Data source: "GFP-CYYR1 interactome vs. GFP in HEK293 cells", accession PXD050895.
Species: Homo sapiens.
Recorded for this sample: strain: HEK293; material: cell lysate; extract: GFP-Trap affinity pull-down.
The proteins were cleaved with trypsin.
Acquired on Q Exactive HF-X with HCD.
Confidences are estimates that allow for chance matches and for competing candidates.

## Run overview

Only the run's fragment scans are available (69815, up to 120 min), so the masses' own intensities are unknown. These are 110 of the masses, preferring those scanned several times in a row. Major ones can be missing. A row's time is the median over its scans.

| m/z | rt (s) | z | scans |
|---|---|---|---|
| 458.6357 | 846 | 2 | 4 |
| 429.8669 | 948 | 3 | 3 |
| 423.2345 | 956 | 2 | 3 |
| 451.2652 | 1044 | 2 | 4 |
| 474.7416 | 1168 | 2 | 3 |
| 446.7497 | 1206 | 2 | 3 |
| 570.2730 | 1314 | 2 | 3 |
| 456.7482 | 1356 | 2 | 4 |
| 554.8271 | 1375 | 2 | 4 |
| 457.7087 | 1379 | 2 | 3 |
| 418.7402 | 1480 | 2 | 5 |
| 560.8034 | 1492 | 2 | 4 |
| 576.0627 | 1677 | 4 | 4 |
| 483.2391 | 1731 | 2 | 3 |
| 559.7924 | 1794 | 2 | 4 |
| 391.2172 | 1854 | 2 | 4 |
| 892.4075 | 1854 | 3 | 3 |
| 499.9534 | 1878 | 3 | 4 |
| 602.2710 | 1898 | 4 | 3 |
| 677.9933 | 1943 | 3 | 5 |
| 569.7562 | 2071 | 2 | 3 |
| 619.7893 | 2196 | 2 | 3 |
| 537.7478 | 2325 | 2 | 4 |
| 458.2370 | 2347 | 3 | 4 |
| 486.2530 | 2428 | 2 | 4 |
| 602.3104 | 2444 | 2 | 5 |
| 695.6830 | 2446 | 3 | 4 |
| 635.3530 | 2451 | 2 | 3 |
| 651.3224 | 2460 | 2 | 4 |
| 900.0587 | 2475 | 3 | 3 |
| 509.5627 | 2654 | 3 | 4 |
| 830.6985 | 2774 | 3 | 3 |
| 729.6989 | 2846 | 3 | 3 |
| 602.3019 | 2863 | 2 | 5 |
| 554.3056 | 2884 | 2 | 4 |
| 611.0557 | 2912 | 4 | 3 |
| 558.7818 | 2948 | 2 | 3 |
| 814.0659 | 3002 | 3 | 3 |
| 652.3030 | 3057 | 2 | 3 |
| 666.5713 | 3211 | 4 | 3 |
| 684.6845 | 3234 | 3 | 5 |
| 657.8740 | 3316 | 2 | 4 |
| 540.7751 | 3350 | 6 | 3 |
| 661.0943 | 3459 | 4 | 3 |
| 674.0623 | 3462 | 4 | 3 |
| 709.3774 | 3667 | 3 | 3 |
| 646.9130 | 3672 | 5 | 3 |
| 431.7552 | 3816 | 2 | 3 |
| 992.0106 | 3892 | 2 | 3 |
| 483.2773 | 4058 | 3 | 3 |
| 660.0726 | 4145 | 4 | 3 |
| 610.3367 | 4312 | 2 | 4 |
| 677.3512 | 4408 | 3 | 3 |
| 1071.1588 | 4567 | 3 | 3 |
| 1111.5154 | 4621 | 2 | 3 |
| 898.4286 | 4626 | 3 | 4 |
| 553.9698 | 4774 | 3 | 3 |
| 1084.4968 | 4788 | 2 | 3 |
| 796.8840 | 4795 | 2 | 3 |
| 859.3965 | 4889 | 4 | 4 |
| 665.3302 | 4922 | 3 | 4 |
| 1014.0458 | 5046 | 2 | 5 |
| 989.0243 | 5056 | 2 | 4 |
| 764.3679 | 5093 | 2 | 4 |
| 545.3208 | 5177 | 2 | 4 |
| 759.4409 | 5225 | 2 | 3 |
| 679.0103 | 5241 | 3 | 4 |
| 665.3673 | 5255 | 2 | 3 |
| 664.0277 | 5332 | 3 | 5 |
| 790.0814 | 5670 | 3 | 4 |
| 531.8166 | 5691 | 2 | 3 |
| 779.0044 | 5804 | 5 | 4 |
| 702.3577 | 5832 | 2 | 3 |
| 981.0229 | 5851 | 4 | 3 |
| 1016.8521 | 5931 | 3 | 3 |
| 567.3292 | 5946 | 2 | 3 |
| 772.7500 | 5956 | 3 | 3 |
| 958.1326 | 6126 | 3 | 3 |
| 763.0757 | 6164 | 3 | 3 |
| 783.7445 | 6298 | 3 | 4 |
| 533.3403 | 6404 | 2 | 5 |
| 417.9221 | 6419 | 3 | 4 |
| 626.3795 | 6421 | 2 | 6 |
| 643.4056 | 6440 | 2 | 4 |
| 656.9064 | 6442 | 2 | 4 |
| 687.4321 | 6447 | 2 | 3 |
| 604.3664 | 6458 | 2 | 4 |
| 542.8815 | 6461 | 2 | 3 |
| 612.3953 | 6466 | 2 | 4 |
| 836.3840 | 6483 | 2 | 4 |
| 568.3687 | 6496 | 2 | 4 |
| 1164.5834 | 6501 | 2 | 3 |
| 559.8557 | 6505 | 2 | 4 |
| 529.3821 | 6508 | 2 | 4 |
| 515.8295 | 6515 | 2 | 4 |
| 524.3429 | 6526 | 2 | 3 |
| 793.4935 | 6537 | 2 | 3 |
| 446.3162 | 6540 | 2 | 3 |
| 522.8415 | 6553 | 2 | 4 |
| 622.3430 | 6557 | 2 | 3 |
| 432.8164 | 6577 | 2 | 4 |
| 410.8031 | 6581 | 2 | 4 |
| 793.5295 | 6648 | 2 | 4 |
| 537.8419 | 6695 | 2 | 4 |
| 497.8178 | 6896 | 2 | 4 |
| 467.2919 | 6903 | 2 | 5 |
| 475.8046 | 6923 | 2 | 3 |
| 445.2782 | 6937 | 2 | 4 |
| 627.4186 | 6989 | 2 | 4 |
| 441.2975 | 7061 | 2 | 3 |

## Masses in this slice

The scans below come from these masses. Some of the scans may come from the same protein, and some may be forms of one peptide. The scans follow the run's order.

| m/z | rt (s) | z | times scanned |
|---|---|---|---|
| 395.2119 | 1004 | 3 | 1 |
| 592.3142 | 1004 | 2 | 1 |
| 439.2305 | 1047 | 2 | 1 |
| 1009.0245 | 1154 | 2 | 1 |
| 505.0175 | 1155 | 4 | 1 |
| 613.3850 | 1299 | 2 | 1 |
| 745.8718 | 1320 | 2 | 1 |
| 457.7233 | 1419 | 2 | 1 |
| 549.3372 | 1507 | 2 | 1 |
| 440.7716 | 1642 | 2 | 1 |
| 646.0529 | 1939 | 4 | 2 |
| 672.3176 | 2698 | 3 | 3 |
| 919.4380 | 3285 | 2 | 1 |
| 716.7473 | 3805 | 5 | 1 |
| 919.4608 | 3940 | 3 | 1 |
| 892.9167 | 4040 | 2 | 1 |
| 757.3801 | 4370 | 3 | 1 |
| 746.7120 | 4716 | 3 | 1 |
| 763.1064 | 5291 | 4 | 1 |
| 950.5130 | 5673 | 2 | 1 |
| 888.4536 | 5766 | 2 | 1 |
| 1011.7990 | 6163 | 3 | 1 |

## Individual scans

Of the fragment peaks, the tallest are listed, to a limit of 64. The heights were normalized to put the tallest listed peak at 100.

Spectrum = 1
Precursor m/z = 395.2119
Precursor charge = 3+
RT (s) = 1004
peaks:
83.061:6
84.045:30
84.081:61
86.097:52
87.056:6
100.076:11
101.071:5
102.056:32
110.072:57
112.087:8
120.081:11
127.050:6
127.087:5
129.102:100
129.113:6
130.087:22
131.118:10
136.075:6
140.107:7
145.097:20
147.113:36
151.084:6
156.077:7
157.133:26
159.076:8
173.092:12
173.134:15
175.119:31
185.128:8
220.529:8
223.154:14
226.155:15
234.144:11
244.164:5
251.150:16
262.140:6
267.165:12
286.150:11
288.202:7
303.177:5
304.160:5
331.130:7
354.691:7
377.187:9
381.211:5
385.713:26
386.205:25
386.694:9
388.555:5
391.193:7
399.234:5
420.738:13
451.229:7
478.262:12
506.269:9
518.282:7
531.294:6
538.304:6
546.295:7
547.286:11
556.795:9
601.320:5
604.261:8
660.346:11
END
Shortlist:
#1 ATGNPKHPFSK, 0.99
Source protein: Insulin-degrading enzyme (IDE, P14735)
Fragment annotation: y1 at 147.113 | y2 at 234.144 | y3 at 381.211 | y4 at 478.262 | y7 2+ at 420.738 | y9 2+ at 506.269 | y10 2+ at 556.795 | b2 at 173.092 | y1-H2O at 129.102 | y1-NH3 at 130.087 | a2 at 145.097 | imm(K-NH3) at 84.081 | imm(N) at 87.056 | imm(H) at 110.072 | imm(F) at 120.081

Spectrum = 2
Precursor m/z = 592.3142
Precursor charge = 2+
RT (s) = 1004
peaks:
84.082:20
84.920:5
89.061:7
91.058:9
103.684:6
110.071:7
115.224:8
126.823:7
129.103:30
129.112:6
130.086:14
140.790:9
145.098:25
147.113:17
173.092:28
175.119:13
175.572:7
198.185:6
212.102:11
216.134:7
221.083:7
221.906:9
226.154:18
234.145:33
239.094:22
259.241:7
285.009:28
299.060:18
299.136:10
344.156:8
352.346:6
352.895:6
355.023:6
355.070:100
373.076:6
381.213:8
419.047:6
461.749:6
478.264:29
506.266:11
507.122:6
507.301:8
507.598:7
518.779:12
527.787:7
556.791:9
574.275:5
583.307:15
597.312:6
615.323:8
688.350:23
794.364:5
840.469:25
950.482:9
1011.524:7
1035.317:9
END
Same neutral mass as scan 1, at another charge and at about the same time. The peaks in common include scan 1's b2, y1, y2, y3, y4, y9 2+ and y10 2+.
Shortlist:
#1 ATGNPKHPFSK, 0.99
Source protein: Insulin-degrading enzyme (IDE, P14735)
Fragment annotation: y1 at 147.113 | y2 at 234.145 | y3 at 381.213 | y4 at 478.264 | y5 at 615.323 | y7 at 840.469 | y9 at 1011.524 | y9 2+ at 506.266 | y10 2+ at 556.791 | b2 at 173.092 | b4 at 344.156 | b9 at 950.482 | y1-H2O at 129.103 | y1-NH3 at 130.086 | y2-H2O at 216.134 | y5-H2O at 597.312 | b3-H2O at 212.102 | b7-H2O at 688.350 | a2 at 145.098 | precursor-H2O 2+ at 583.307 | internal PK at 226.154 | imm(K-NH3) at 84.082 | imm(H) at 110.071

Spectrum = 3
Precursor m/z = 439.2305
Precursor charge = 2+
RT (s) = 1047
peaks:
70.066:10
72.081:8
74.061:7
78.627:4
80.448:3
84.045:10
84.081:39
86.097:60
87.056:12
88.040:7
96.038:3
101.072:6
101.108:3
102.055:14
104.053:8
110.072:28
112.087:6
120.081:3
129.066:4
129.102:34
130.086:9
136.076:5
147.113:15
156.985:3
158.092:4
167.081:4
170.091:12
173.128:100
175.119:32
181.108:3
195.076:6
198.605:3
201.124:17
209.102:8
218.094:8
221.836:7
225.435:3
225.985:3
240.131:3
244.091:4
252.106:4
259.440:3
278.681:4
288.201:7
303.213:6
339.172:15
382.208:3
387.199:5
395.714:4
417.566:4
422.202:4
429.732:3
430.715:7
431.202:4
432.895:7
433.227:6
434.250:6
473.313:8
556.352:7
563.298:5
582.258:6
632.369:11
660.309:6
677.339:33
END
Shortlist:
#1 SINEMKR, 0.98
Source protein: StAR-related lipid transfer protein 7, mitochondrial (STARD7, Q9NQZ5) (or a close relative)
Fragment annotation: y1 at 175.119 | y2 at 303.213 | y3 at 434.250 | y4 at 563.298 | y5 at 677.339 | y5 2+ at 339.172 | y6 2+ at 395.714 | b2 at 201.124 | y1-NH3 at 158.092 | y5-NH3 at 660.309 | y6-NH3 2+ at 387.199 | a2 at 173.128 | precursor-NH3 2+ at 430.715 | internal NE at 244.091 | imm(E-H2O) at 84.045 | imm(K-NH3) at 84.081 | imm(L/I) at 86.097 | imm(N) at 87.056 | imm(K) at 101.108 | imm(E) at 102.055 | imm(M) at 104.053 | imm(R-NH3) at 112.087

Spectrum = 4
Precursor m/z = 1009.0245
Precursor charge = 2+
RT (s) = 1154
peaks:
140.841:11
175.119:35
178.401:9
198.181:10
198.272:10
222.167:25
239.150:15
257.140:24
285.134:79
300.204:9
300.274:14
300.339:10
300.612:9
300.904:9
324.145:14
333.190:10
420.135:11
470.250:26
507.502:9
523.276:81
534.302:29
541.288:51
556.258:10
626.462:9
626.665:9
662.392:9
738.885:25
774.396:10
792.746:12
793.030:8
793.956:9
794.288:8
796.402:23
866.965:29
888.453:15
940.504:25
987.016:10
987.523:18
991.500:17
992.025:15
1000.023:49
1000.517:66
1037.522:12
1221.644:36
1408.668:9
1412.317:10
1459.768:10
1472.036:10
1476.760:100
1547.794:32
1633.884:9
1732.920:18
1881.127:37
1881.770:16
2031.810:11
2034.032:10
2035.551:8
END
Shortlist:
#1 HFGKAPGTPHSHTKPYVR, 0.99
Source protein: Large ribosomal subunit protein eL18 (RPL18, Q07020)
Fragment annotation: y1 at 175.119 | y4 at 534.302 | y5 at 662.392 | y8 at 987.523 | y10 at 1221.644 | y13 at 1476.760 | y13 2+ at 738.885 | y14 at 1547.794 | y14 2+ at 774.396 | y16 at 1732.920 | y16 2+ at 866.965 | y17 2+ at 940.504 | b2 at 285.134 | b4 at 470.250 | b5 at 541.288 | b8 at 796.402 | y13-NH3 at 1459.768 | b3-H2O at 324.145 | b5-H2O at 523.276 | a2 at 257.140 | precursor-H2O 2+ at 1000.023 | precursor-NH3 2+ at 1000.517 | internal FGK at 333.190

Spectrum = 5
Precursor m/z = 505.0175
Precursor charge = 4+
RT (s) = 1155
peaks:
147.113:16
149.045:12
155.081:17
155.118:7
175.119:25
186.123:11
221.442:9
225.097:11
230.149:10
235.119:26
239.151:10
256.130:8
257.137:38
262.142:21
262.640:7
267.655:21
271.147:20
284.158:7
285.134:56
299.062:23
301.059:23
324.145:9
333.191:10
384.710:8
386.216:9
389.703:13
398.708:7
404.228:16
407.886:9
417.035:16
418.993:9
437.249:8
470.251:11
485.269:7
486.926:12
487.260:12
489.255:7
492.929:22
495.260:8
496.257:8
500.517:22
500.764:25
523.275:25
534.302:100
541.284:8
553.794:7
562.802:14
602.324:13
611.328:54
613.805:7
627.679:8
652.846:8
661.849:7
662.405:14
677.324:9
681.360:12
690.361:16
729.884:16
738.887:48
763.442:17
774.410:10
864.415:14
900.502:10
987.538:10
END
The same neutral mass as scan 4, at another charge and at about the same time. The peaks in common include scan 4's b4, b5, y1, y4, y5, y8, y13 2+ and y14 2+.
Shortlist:
#1 HFGKAPGTPHSHTKPYVR, 0.99
Source protein: Large ribosomal subunit protein eL18 (RPL18, Q07020)
Fragment annotation: y1 at 175.119 | y3 at 437.249 | y4 at 534.302 | y4 2+ at 267.655 | y5 at 662.405 | y6 at 763.442 | y7 at 900.502 | y8 at 987.538 | y9 2+ at 562.802 | y10 2+ at 611.328 | y10 3+ at 407.886 | y11 2+ at 661.849 | y12 2+ at 690.361 | y13 2+ at 738.887 | y13 3+ at 492.929 | y14 2+ at 774.410 | b2 at 285.134 | b4 at 470.251 | b5 at 541.284 | b5 2+ at 271.147 | b8 2+ at 398.708 | b14 3+ at 495.260 | y8-H2O 2+ at 485.269 | y9-H2O 2+ at 553.794 | y10-H2O 2+ at 602.324 | y11-H2O 2+ at 652.846 | y12-H2O 2+ at 681.360 | y13-H2O 2+ at 729.884 | b3-H2O at 324.145 | b5-H2O at 523.275 | b5-H2O 2+ at 262.142 | b8-H2O 2+ at 389.703 | a2 at 257.137 | precursor-H2O 4+ at 500.517 | precursor-NH3 4+ at 500.764 | internal PG at 155.081 | internal GK at 186.123 | internal HS at 225.097 | internal TK at 230.149 | internal PH at 235.119 | internal PGT at 256.130 | internal FGK at 333.191 | internal FGKA at 404.228

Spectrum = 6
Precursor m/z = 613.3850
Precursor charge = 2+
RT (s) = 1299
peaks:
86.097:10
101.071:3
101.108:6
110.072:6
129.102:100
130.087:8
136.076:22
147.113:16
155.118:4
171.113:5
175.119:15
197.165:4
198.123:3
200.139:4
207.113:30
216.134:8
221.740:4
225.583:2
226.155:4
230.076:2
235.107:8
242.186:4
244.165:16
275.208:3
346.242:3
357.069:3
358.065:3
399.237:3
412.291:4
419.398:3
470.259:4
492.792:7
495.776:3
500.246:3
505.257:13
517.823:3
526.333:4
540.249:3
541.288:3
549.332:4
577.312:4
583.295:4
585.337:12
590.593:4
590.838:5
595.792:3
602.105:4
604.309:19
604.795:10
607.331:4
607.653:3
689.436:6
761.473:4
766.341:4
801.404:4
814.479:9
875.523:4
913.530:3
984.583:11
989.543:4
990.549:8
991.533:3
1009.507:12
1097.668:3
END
Shortlist:
#1 KLAVTKPNNIK, 0.99
Source protein: DNA polymerase alpha catalytic subunit (POLA1, P09884)
Fragment annotation: y1 at 147.113 | y5 at 585.337 | y7 at 814.479 | y8 at 913.530 | y9 at 984.583 | y9 2+ at 492.792 | y10 at 1097.668 | y10 2+ at 549.332 | b2 at 242.186 | b4 at 412.291 | y1-H2O at 129.102 | y1-NH3 at 130.087 | a1 at 101.108 | imm(L/I) at 86.097

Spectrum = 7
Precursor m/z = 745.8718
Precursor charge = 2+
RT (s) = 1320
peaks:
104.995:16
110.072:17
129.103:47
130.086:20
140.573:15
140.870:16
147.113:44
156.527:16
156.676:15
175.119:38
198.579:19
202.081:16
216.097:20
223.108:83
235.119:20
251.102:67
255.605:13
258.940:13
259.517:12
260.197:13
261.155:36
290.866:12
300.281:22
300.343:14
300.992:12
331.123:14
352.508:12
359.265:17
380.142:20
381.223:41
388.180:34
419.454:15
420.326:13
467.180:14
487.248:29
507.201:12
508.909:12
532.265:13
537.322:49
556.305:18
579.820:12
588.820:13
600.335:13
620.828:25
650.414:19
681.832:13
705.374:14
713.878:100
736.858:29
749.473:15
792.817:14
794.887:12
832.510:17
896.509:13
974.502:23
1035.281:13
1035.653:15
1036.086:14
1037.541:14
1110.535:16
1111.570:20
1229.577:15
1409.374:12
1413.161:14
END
Shortlist:
#1 SYESQM(+15.99)VIRPHK, 0.99
Source protein: StAR-related lipid transfer protein 7, mitochondrial (STARD7, Q9NQZ5)
Fragment annotation: y1 at 147.113 | y3 at 381.223 | y4 at 537.322 | y5 at 650.414 | y6 at 749.473 | y7 at 896.509 | y9 2+ at 556.305 | y10 2+ at 620.828 | b2 at 251.102 | b3 at 380.142 | b4 at 467.180 | b9 at 1110.535 | y1-H2O at 129.103 | y1-NH3 at 130.086 | y7-CH4SO at 832.510 | a2 at 223.108 | precursor-CH4SO 2+ at 713.878 | precursor-H2O 2+ at 736.858 | imm(H) at 110.072

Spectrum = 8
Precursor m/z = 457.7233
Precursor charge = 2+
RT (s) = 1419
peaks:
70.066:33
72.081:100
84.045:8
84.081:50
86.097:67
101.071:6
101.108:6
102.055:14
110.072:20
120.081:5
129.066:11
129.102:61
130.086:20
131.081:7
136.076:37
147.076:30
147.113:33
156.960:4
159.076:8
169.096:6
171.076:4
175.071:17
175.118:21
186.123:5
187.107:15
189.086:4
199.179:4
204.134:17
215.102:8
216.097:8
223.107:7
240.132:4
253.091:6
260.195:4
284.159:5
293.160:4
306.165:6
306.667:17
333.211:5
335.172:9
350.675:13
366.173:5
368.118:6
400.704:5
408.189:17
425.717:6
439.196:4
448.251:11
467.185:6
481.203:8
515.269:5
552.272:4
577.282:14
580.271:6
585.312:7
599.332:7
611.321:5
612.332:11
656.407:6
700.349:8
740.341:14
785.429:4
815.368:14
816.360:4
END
Shortlist:
#1 VDDHLMGK, 0.99
Source protein: Luc7-like protein 3 (LUC7L3, O95232)
Fragment annotation: y1 at 147.113 | y2 at 204.134 | y3 at 335.172 | y4 at 448.251 | y5 at 585.312 | y5 2+ at 293.160 | y6 at 700.349 | y6 2+ at 350.675 | y7 at 815.368 | y7 2+ at 408.189 | b2 at 215.102 | b4 at 467.185 | b5 at 580.271 | y1-H2O at 129.102 | y1-NH3 at 130.086 | y2-H2O at 186.123 | a2 at 187.107 | a4 at 439.196 | a5 at 552.272 | internal DH at 253.091 | internal DHL at 366.173 | internal DDH at 368.118 | internal DDHL at 481.203 | imm(V) at 72.081 | imm(K-NH3) at 84.081 | imm(L/I) at 86.097 | imm(K) at 101.108 | imm(H) at 110.072

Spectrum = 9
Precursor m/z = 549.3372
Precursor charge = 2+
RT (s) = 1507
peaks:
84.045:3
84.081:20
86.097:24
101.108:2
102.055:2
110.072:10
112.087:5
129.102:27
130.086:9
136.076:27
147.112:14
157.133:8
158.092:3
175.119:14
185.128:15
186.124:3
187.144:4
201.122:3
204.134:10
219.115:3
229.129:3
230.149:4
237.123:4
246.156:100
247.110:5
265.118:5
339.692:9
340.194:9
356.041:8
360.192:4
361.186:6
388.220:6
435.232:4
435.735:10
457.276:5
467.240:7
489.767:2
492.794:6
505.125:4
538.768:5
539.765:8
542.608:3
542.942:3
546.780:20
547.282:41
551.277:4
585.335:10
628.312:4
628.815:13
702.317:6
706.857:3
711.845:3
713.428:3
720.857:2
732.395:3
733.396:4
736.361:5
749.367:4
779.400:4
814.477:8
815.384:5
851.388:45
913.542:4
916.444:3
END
Relative to scan 6, the neutral mass is about 128.10 Da lighter. The peaks in common include that scan's y1, y5, y7, y8 and y9 2+.
Shortlist:
#1 LAVTKPNNIK, 0.99
Source protein: DNA polymerase alpha catalytic subunit (POLA1, P09884)
Fragment annotation: y1 at 147.112 | y5 at 585.335 | y6 at 713.428 | y7 at 814.477 | y8 at 913.542 | y8 2+ at 457.276 | y9 2+ at 492.794 | b2 at 185.128 | y1-H2O at 129.102 | y1-NH3 at 130.086 | a2 at 157.133 | imm(K-NH3) at 84.081 | imm(L/I) at 86.097 | imm(K) at 101.108

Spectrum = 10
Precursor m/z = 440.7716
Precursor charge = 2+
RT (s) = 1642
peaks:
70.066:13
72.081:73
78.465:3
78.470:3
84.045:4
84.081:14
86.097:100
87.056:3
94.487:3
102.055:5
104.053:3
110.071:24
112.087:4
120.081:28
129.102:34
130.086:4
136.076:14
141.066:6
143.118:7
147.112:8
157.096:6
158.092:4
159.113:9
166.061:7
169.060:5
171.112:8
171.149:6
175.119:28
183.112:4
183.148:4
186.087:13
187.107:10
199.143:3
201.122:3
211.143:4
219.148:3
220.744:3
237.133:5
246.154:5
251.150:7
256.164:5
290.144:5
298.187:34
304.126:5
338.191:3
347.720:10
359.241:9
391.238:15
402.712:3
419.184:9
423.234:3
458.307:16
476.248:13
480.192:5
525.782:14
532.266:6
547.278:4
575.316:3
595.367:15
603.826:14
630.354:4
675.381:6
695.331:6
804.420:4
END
Shortlist:
#1 VSVHVLAR, 0.99
Source protein: Insulin-degrading enzyme (IDE, P14735)
Fragment annotation: y1 at 175.119 | y2 at 246.154 | y3 at 359.241 | y4 at 458.307 | y5 at 595.367 | y5 2+ at 298.187 | y6 2+ at 347.720 | y7 2+ at 391.238 | b2 at 187.107 | b4 at 423.234 | y1-NH3 at 158.092 | a2 at 159.113 | internal VH at 237.133 | imm(V) at 72.081 | imm(L/I) at 86.097 | imm(H) at 110.071 | imm(R-NH3) at 112.087

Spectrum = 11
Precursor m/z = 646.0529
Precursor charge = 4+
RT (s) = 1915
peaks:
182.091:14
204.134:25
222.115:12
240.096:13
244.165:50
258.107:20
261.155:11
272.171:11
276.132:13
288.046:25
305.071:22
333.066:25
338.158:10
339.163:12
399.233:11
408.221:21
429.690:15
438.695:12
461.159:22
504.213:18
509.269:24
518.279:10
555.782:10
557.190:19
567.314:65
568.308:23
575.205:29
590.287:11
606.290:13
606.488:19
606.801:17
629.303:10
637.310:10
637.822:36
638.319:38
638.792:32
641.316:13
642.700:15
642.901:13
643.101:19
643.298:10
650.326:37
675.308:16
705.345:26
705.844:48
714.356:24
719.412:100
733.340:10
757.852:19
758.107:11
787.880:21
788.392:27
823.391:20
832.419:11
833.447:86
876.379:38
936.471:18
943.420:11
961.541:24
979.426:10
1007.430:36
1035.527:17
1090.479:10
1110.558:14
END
Shortlist:
#1 RLEEM(+15.99)SNMFQSSGVQHHPPEPK, 0.90
Source protein: StAR-related lipid transfer protein 7, mitochondrial (STARD7, Q9NQZ5)
Fragment annotation: y2 at 244.165 | y5 at 567.314 | y11 2+ at 606.801 | y12 2+ at 650.326 | y13 2+ at 714.356 | y14 2+ at 787.880 | b3 at 399.233 | b5 at 675.308 | b5 2+ at 338.158 | b7 at 876.379 | b7 2+ at 438.695 | b8 at 1007.430 | b8 2+ at 504.213 | y12-H2O 2+ at 641.316 | y13-H2O 2+ at 705.345 | y13-NH3 2+ at 705.844 | b7-H2O 2+ at 429.690 | b8-CH4SO at 943.420 | a8 at 979.426

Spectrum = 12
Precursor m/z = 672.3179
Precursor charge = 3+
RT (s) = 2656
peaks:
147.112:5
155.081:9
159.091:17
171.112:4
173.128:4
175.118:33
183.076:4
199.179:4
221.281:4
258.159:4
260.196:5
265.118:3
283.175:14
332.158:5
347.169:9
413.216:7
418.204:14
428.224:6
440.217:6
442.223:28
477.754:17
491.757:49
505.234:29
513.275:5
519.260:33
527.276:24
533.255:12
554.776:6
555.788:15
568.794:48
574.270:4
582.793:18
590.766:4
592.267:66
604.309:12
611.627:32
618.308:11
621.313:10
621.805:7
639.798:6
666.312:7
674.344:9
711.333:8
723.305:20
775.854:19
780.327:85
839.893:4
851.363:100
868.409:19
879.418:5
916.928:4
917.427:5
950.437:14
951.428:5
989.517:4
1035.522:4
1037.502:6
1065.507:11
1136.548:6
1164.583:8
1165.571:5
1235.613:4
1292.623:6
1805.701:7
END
Shortlist: not identified

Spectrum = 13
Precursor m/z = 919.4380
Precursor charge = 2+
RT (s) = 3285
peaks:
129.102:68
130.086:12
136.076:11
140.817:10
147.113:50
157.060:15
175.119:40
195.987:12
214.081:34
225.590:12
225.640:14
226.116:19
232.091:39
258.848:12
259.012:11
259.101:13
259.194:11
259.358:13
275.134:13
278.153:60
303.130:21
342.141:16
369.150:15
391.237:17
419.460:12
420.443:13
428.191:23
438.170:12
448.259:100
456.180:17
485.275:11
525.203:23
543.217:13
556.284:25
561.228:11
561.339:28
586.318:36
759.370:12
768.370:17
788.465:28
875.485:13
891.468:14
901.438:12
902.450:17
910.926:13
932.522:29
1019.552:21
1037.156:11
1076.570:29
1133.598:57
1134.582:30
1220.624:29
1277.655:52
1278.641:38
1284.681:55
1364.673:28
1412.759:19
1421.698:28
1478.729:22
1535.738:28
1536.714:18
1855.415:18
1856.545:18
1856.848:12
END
Shortlist:
#1 SSGAGGGSGSGGSGSGGLIGLMK, 0.99
Source protein: E3 ubiquitin-protein ligase CBL (CBL, P22681)
Fragment annotation: y1 at 147.113 | y2 at 278.153 | y3 at 391.237 | y4 at 448.259 | y5 at 561.339 | y8 at 788.465 | y9 at 875.485 | y10 at 932.522 | y11 at 1019.552 | y12 at 1076.570 | y13 at 1133.598 | y14 at 1220.624 | y15 at 1277.655 | y16 at 1364.673 | y17 at 1421.698 | y18 at 1478.729 | y19 at 1535.738 | y19 2+ at 768.370 | b3 at 232.091 | b4 at 303.130 | b8 at 561.228 | y1-H2O at 129.102 | y1-NH3 at 130.086 | y19-H2O 2+ at 759.370 | b2-H2O at 157.060 | b3-H2O at 214.081 | b5-H2O at 342.141 | b7-H2O at 456.180 | b8-H2O at 543.217 | a4 at 275.134 | precursor-NH3 2+ at 910.926 | internal GGGS at 259.101

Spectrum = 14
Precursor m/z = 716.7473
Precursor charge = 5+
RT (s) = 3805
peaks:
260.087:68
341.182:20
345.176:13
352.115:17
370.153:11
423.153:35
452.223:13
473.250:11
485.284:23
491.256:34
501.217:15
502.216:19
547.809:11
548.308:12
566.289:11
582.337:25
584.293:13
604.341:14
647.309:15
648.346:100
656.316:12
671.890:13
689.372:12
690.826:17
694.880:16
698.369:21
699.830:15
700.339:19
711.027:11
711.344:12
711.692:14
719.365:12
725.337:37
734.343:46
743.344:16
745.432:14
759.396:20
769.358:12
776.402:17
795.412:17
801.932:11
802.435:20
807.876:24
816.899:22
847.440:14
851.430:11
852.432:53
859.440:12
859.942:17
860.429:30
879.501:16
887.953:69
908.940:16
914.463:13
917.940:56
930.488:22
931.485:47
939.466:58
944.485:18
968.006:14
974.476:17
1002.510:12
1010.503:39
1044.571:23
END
Shortlist:
#1 VGHVTERTDASSASSFLDSDELERTGIDLGTTGR, 0.90
Source protein: RNA-binding protein 39 (RBM39, Q14498)
Fragment annotation: y5 at 491.256 | y6 at 604.341 | y7 at 719.365 | y13 2+ at 694.880 | y14 2+ at 759.396 | y16 2+ at 860.429 | y17 2+ at 917.940 | y18 2+ at 974.476 | b13 2+ at 656.316 | b14 2+ at 699.830 | b15 2+ at 743.344 | y5-H2O at 473.250 | y16-H2O 2+ at 851.430 | y17-H2O 2+ at 908.940 | b13-H2O 2+ at 647.309 | b14-H2O 2+ at 690.826 | b15-H2O 2+ at 734.343 | b16-H2O 2+ at 807.876
Probably co-isolated: HTFSGVASVESSSGEAFHVGKTPIVGQPSIPGGPVR [z=5] - y5 at 485.284 | y6 at 582.337 | b7 at 700.339 | y9 at 879.501

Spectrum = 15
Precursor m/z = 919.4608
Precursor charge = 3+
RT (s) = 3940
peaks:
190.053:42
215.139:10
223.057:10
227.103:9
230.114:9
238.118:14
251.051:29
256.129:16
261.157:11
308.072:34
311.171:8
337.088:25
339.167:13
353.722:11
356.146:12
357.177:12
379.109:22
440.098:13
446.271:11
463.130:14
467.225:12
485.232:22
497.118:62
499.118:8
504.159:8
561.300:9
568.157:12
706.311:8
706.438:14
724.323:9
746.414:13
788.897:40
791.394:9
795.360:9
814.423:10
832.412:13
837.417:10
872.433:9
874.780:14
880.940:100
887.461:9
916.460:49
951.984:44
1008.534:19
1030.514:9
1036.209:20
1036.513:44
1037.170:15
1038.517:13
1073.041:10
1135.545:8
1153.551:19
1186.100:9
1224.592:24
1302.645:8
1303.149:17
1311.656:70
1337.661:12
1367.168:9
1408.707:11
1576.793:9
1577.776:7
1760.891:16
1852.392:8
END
Shortlist:
#1 ITNGPEELAAPSPAALADYEGKDVATR, 0.99
Source protein: Isoform 9 of Zinc finger protein 185 (ZNF185, O15231-9)
Fragment annotation: y4 at 446.271 | y5 at 561.300 | y7 at 746.414 | y9 at 1038.517 | y10 at 1153.551 | y11 at 1224.592 | y12 at 1337.661 | y13 at 1408.707 | y15 at 1576.793 | y15 2+ at 788.897 | y16 2+ at 832.412 | y17 at 1760.891 | y17 2+ at 880.940 | y18 2+ at 916.460 | y19 2+ at 951.984 | y20 2+ at 1008.534 | y21 2+ at 1073.041 | y23 2+ at 1186.100 | b2 at 215.139 | y10-H2O at 1135.545 | y17-NH3 2+ at 872.433 | b3-H2O at 311.171 | b7-NH3 at 724.323 | internal APS-H2O at 238.118 | internal APS at 256.129 | internal PEE at 356.146

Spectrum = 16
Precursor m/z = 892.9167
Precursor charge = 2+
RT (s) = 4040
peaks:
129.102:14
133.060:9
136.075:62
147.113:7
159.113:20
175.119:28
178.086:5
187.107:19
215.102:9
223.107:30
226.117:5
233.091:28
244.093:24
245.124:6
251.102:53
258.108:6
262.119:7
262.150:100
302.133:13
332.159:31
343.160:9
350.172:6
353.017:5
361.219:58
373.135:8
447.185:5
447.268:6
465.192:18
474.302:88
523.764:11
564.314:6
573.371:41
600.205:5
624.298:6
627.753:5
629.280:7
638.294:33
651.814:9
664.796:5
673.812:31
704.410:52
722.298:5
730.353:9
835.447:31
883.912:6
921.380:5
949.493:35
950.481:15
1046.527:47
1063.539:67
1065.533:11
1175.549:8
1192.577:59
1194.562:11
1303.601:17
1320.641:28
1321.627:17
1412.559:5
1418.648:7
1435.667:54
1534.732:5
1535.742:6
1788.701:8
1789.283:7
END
Shortlist:
#1 YSVDQENNMMVLVSR, 0.99
Source protein: StAR-related lipid transfer protein 7, mitochondrial (STARD7, Q9NQZ5)
Fragment annotation: y1 at 175.119 | y2 at 262.150 | y3 at 361.219 | y4 at 474.302 | y5 at 573.371 | y6 at 704.410 | y7 at 835.447 | y8 at 949.493 | y9 at 1063.539 | y10 at 1192.577 | y11 at 1320.641 | y12 at 1435.667 | y13 at 1534.732 | b2 at 251.102 | b3 at 350.172 | b4 at 465.192 | b6 at 722.298 | y2-NH3 at 245.124 | y9-NH3 2+ at 523.764 | y10-NH3 at 1175.549 | y11-NH3 at 1303.601 | y11-H2O 2+ at 651.814 | y12-NH3 at 1418.648 | b2-H2O at 233.091 | b3-H2O at 332.159 | b4-H2O at 447.185 | a2 at 223.107 | precursor-H2O 2+ at 883.912 | internal SV-CO at 159.113 | internal SV at 187.107 | internal VD at 215.102 | internal DQ at 244.093 | internal QE at 258.108 | internal SVD at 302.133 | internal VDQ at 343.160 | internal DQE at 373.135 | imm(Y) at 136.075 | y13 isotope at 1535.742

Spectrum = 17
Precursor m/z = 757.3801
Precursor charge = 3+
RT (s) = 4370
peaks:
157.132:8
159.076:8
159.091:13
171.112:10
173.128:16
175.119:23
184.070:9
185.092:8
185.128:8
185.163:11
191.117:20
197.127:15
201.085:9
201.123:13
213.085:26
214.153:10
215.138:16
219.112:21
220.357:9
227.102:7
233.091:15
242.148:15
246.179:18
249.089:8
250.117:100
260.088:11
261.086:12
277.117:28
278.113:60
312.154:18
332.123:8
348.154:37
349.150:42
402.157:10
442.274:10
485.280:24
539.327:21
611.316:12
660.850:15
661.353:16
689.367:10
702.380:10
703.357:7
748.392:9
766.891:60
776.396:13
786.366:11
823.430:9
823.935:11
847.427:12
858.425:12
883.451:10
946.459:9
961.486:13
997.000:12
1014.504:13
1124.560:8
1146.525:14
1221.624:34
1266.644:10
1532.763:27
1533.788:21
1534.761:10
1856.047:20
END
Shortlist:
#1 NYAFEIPDVPEKSEYLEVK, 0.90
Source protein: DNA polymerase alpha catalytic subunit (POLA1, P09884)
Fragment annotation: y2 at 246.179 | y9 at 1124.560 | y10 at 1221.624 | y10 2+ at 611.316 | y11 2+ at 660.850 | y13 at 1532.763 | y13 2+ at 766.891 | y14 2+ at 823.430 | y16 2+ at 961.486 | y17 2+ at 997.000 | b2 at 278.113 | b3 at 349.150 | b10 at 1146.525 | b2-NH3 at 261.086 | b3-NH3 at 332.123 | a2 at 250.117 | internal PDV at 312.154 | internal AFE at 348.154 | y11 2+ isotope at 661.353 | y14 2+ isotope at 823.935

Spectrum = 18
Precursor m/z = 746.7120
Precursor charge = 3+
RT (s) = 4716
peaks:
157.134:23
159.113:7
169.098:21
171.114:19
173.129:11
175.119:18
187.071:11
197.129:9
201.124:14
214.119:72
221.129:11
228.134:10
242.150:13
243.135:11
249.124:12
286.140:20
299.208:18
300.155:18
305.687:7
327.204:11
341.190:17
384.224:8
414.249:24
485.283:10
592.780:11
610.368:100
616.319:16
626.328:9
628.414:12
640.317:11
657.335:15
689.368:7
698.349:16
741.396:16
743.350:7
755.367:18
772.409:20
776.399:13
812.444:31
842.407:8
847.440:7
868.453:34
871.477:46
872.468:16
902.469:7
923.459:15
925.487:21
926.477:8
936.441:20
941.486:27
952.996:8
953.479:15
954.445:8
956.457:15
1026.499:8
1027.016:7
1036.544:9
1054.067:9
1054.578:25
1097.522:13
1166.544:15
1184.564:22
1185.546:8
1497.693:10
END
Shortlist:
#1 (+42.01)-AARDELGLGGDSLEAMPVPAAR, 0.99
Source protein: Isoform 9 of Zinc finger protein 185 (ZNF185, O15231-9)
Fragment annotation: y1 at 175.119 | y4 at 414.249 | y6 at 610.368 | y6 2+ at 305.687 | y7 at 741.396 | y8 at 812.444 | y9 at 941.486 | y10 at 1054.578 | y13 2+ at 657.335 | b3 at 341.190 | b6 at 698.349 | b7 at 755.367 | b8 at 868.453 | b9 at 925.487 | b11 at 1097.522 | b12 at 1184.564 | b12 2+ at 592.780 | b15 at 1497.693 | y10-H2O at 1036.544 | b12-H2O at 1166.544 | b13-H2O 2+ at 640.317 | internal PA at 169.098 | internal LG at 171.114 | internal SL-CO at 173.129 | internal PV at 197.129 | internal SL at 201.124 | internal GLG at 228.134 | internal EL at 243.135 | internal ELG at 300.155

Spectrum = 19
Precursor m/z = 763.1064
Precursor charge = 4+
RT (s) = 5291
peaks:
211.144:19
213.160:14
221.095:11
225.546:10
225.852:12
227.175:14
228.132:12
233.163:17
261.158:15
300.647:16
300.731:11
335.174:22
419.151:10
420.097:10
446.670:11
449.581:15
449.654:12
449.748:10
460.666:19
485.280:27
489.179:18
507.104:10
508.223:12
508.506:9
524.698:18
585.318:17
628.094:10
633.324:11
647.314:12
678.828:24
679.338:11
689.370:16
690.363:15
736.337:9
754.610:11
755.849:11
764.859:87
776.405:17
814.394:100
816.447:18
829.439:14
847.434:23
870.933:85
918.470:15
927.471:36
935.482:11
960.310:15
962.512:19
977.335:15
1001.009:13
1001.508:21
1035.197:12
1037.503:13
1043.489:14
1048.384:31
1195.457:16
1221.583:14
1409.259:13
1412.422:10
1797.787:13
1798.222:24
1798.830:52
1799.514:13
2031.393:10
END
Shortlist:
#1 (-17.03)-QM(+15.99)EVCEVCGAFLIVGDAQSRVDDHLMGK, 0.90
Source protein: Luc7-like protein 3 (LUC7L3, O95232)
Fragment annotation: y3 at 335.174 | y5 at 585.318 | y12 2+ at 678.828 | y13 2+ at 736.337 | y14 2+ at 764.859 | y15 2+ at 814.394 | y16 2+ at 870.933 | y17 2+ at 927.471 | y18 2+ at 1001.009 | y14-H2O 2+ at 755.849 | y17-H2O 2+ at 918.470 | y23-H2O 2+ at 1221.583 | b9-H2O at 960.310 | y18 2+ isotope at 1001.508

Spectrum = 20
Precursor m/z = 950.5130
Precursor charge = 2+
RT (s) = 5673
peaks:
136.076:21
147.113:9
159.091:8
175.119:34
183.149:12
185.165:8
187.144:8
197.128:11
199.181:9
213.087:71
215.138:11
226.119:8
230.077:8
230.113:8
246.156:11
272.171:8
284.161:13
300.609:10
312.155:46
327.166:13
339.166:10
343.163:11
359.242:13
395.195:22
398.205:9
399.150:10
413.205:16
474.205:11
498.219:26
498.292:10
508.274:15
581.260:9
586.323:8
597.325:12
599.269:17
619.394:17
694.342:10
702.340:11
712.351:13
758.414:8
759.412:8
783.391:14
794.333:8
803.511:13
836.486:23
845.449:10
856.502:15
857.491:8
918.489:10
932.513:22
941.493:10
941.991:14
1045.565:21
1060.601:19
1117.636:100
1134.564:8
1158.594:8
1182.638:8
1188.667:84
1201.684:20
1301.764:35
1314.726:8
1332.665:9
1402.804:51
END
Shortlist:
#1 ADPDVTLAGQEAIFILAR, 0.99
Source protein: DNA polymerase epsilon subunit 4 (POLE4, Q9NR33)
Fragment annotation: y1 at 175.119 | y2 at 246.156 | y3 at 359.242 | y5 at 619.394 | y7 at 803.511 | y9 at 1060.601 | y10 at 1117.636 | y11 at 1188.667 | y12 at 1301.764 | y13 at 1402.804 | y16 2+ at 857.491 | b4 at 399.150 | b5 at 498.219 | b6 at 599.269 | b7 at 712.351 | b8 at 783.391 | y11-NH3 2+ at 586.323 | b6-H2O at 581.260 | b7-H2O at 694.342 | precursor-H2O 2+ at 941.493 | precursor-NH3 2+ at 941.991 | internal TL-CO at 187.144 | internal TL-H2O at 197.128 | internal DP at 213.087 | internal TL at 215.138 | internal PDV at 312.155 | internal PDVT at 413.205 | internal PDVTLA at 597.325

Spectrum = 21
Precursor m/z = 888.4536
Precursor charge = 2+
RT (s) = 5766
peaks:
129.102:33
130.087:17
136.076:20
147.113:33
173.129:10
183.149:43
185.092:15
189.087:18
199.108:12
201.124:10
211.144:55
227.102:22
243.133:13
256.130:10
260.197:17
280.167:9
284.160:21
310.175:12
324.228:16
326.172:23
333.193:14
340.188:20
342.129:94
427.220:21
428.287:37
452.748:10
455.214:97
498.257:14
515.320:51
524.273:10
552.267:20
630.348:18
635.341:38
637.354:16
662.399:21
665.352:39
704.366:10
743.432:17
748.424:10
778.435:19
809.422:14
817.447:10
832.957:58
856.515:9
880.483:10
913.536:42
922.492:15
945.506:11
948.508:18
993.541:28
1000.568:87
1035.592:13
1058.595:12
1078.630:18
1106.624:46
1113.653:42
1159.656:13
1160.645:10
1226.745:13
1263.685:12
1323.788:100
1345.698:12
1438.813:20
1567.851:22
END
Shortlist:
#1 TSLEDATLQIEELWK, 0.90
Source protein: PMS1 protein homolog 1 (PMS1, P54277)
Fragment annotation: y1 at 147.113 | y2 at 333.193 | y5 at 704.366 | y6 at 817.447 | y7 at 945.506 | y8 at 1058.595 | y9 at 1159.656 | y11 at 1345.698 | b2 at 189.087 | y1-H2O at 129.102 | y1-NH3 at 130.087 | b3-H2O at 284.160

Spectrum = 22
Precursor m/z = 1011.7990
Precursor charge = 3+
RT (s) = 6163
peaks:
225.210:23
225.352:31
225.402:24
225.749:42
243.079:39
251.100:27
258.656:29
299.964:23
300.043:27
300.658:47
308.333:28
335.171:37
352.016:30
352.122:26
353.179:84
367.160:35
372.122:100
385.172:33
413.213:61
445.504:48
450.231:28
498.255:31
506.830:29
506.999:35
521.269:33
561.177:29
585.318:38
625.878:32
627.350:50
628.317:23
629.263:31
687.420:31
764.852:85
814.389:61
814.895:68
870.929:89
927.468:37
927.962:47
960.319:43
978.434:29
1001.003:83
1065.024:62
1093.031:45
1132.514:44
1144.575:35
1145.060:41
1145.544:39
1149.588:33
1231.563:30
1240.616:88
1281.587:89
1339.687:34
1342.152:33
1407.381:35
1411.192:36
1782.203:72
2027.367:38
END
Compared with scan 19, the neutral mass is about 16.02 Da lighter. Shared peaks include that scan's y3, y5, y14 2+, y15 2+, y16 2+, y17 2+ and y18 2+.
Shortlist:
#1 (-17.03)-QMEVCEVCGAFLIVGDAQSRVDDHLMGK, 0.90
Source protein: Luc7-like protein 3 (LUC7L3, O95232)
Fragment annotation: y3 at 335.171 | y5 at 585.318 | y14 2+ at 764.852 | y15 2+ at 814.389 | y16 2+ at 870.929 | y17 2+ at 927.468 | y18 2+ at 1001.003 | y20 2+ at 1065.024 | b2 at 243.079 | b3 at 372.122 | y15 2+ isotope at 814.895 | y17 2+ isotope at 927.962

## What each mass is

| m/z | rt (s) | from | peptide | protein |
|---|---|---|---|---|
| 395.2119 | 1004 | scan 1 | ATGNPKHPFSK | IDE |
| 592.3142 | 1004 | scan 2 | ATGNPKHPFSK | IDE |
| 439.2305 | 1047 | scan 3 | SINEMKR | STARD7 (or a close relative) |
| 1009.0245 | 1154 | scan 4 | HFGKAPGTPHSHTKPYVR | RPL18 |
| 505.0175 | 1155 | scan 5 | HFGKAPGTPHSHTKPYVR | RPL18 |
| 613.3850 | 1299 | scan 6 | KLAVTKPNNIK | POLA1 |
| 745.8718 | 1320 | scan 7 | SYESQM(+15.99)VIRPHK | STARD7 |
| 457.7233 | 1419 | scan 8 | VDDHLMGK | LUC7L3 |
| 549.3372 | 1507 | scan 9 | LAVTKPNNIK | POLA1 |
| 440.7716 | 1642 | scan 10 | VSVHVLAR | IDE |
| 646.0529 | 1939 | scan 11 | RLEEM(+15.99)SNMFQSSGVQHHPPEPK | STARD7 |
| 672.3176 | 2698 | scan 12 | unassigned | - |
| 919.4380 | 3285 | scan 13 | SSGAGGGSGSGGSGSGGLIGLMK | CBL |
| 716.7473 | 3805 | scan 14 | VGHVTERTDASSASSFLDSDELERTGIDLGTTGR | RBM39 |
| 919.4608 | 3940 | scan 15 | ITNGPEELAAPSPAALADYEGKDVATR | ZNF185 |
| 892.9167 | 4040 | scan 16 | YSVDQENNMMVLVSR | STARD7 |
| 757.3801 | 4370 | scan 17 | NYAFEIPDVPEKSEYLEVK | POLA1 |
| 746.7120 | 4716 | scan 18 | (+42.01)-AARDELGLGGDSLEAMPVPAAR | ZNF185 |
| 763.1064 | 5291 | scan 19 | (-17.03)-QM(+15.99)EVCEVCGAFLIVGDAQSRVDDHLMGK | LUC7L3 |
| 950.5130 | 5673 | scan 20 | ADPDVTLAGQEAIFILAR | POLE4 |
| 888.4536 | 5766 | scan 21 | TSLEDATLQIEELWK | PMS1 |
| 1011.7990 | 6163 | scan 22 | (-17.03)-QMEVCEVCGAFLIVGDAQSRVDDHLMGK | LUC7L3 |

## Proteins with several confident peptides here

- Scans 1, 2 and 10: 2 peptides of Insulin-degrading enzyme (IDE, P14735). These scans cover residues 207-217 and 954-961 of its 1019 residues.
- Scans 3, 7, 11 and 16: 4 peptides of StAR-related lipid transfer protein 7, mitochondrial (STARD7, Q9NQZ5). These scans cover residues 98-125, 234-248 and 266-277 of its 370 residues. 1 of the peptides could also come from a close relative.
- Scans 6, 9 and 17: 3 peptides of DNA polymerase alpha catalytic subunit (POLA1, P09884). These scans cover residues 125-135 and 438-456 of its 1462 residues.
- Scans 8, 19 and 22: 2 peptides of Luc7-like protein 3 (LUC7L3, O95232). These scans cover residues 188-215 of its 432 residues.
- Scans 15 and 18: 2 peptides of Isoform 9 of Zinc finger protein 185 (ZNF185, O15231-9). These scans cover residues 2-23 and 28-54 of its 327 residues.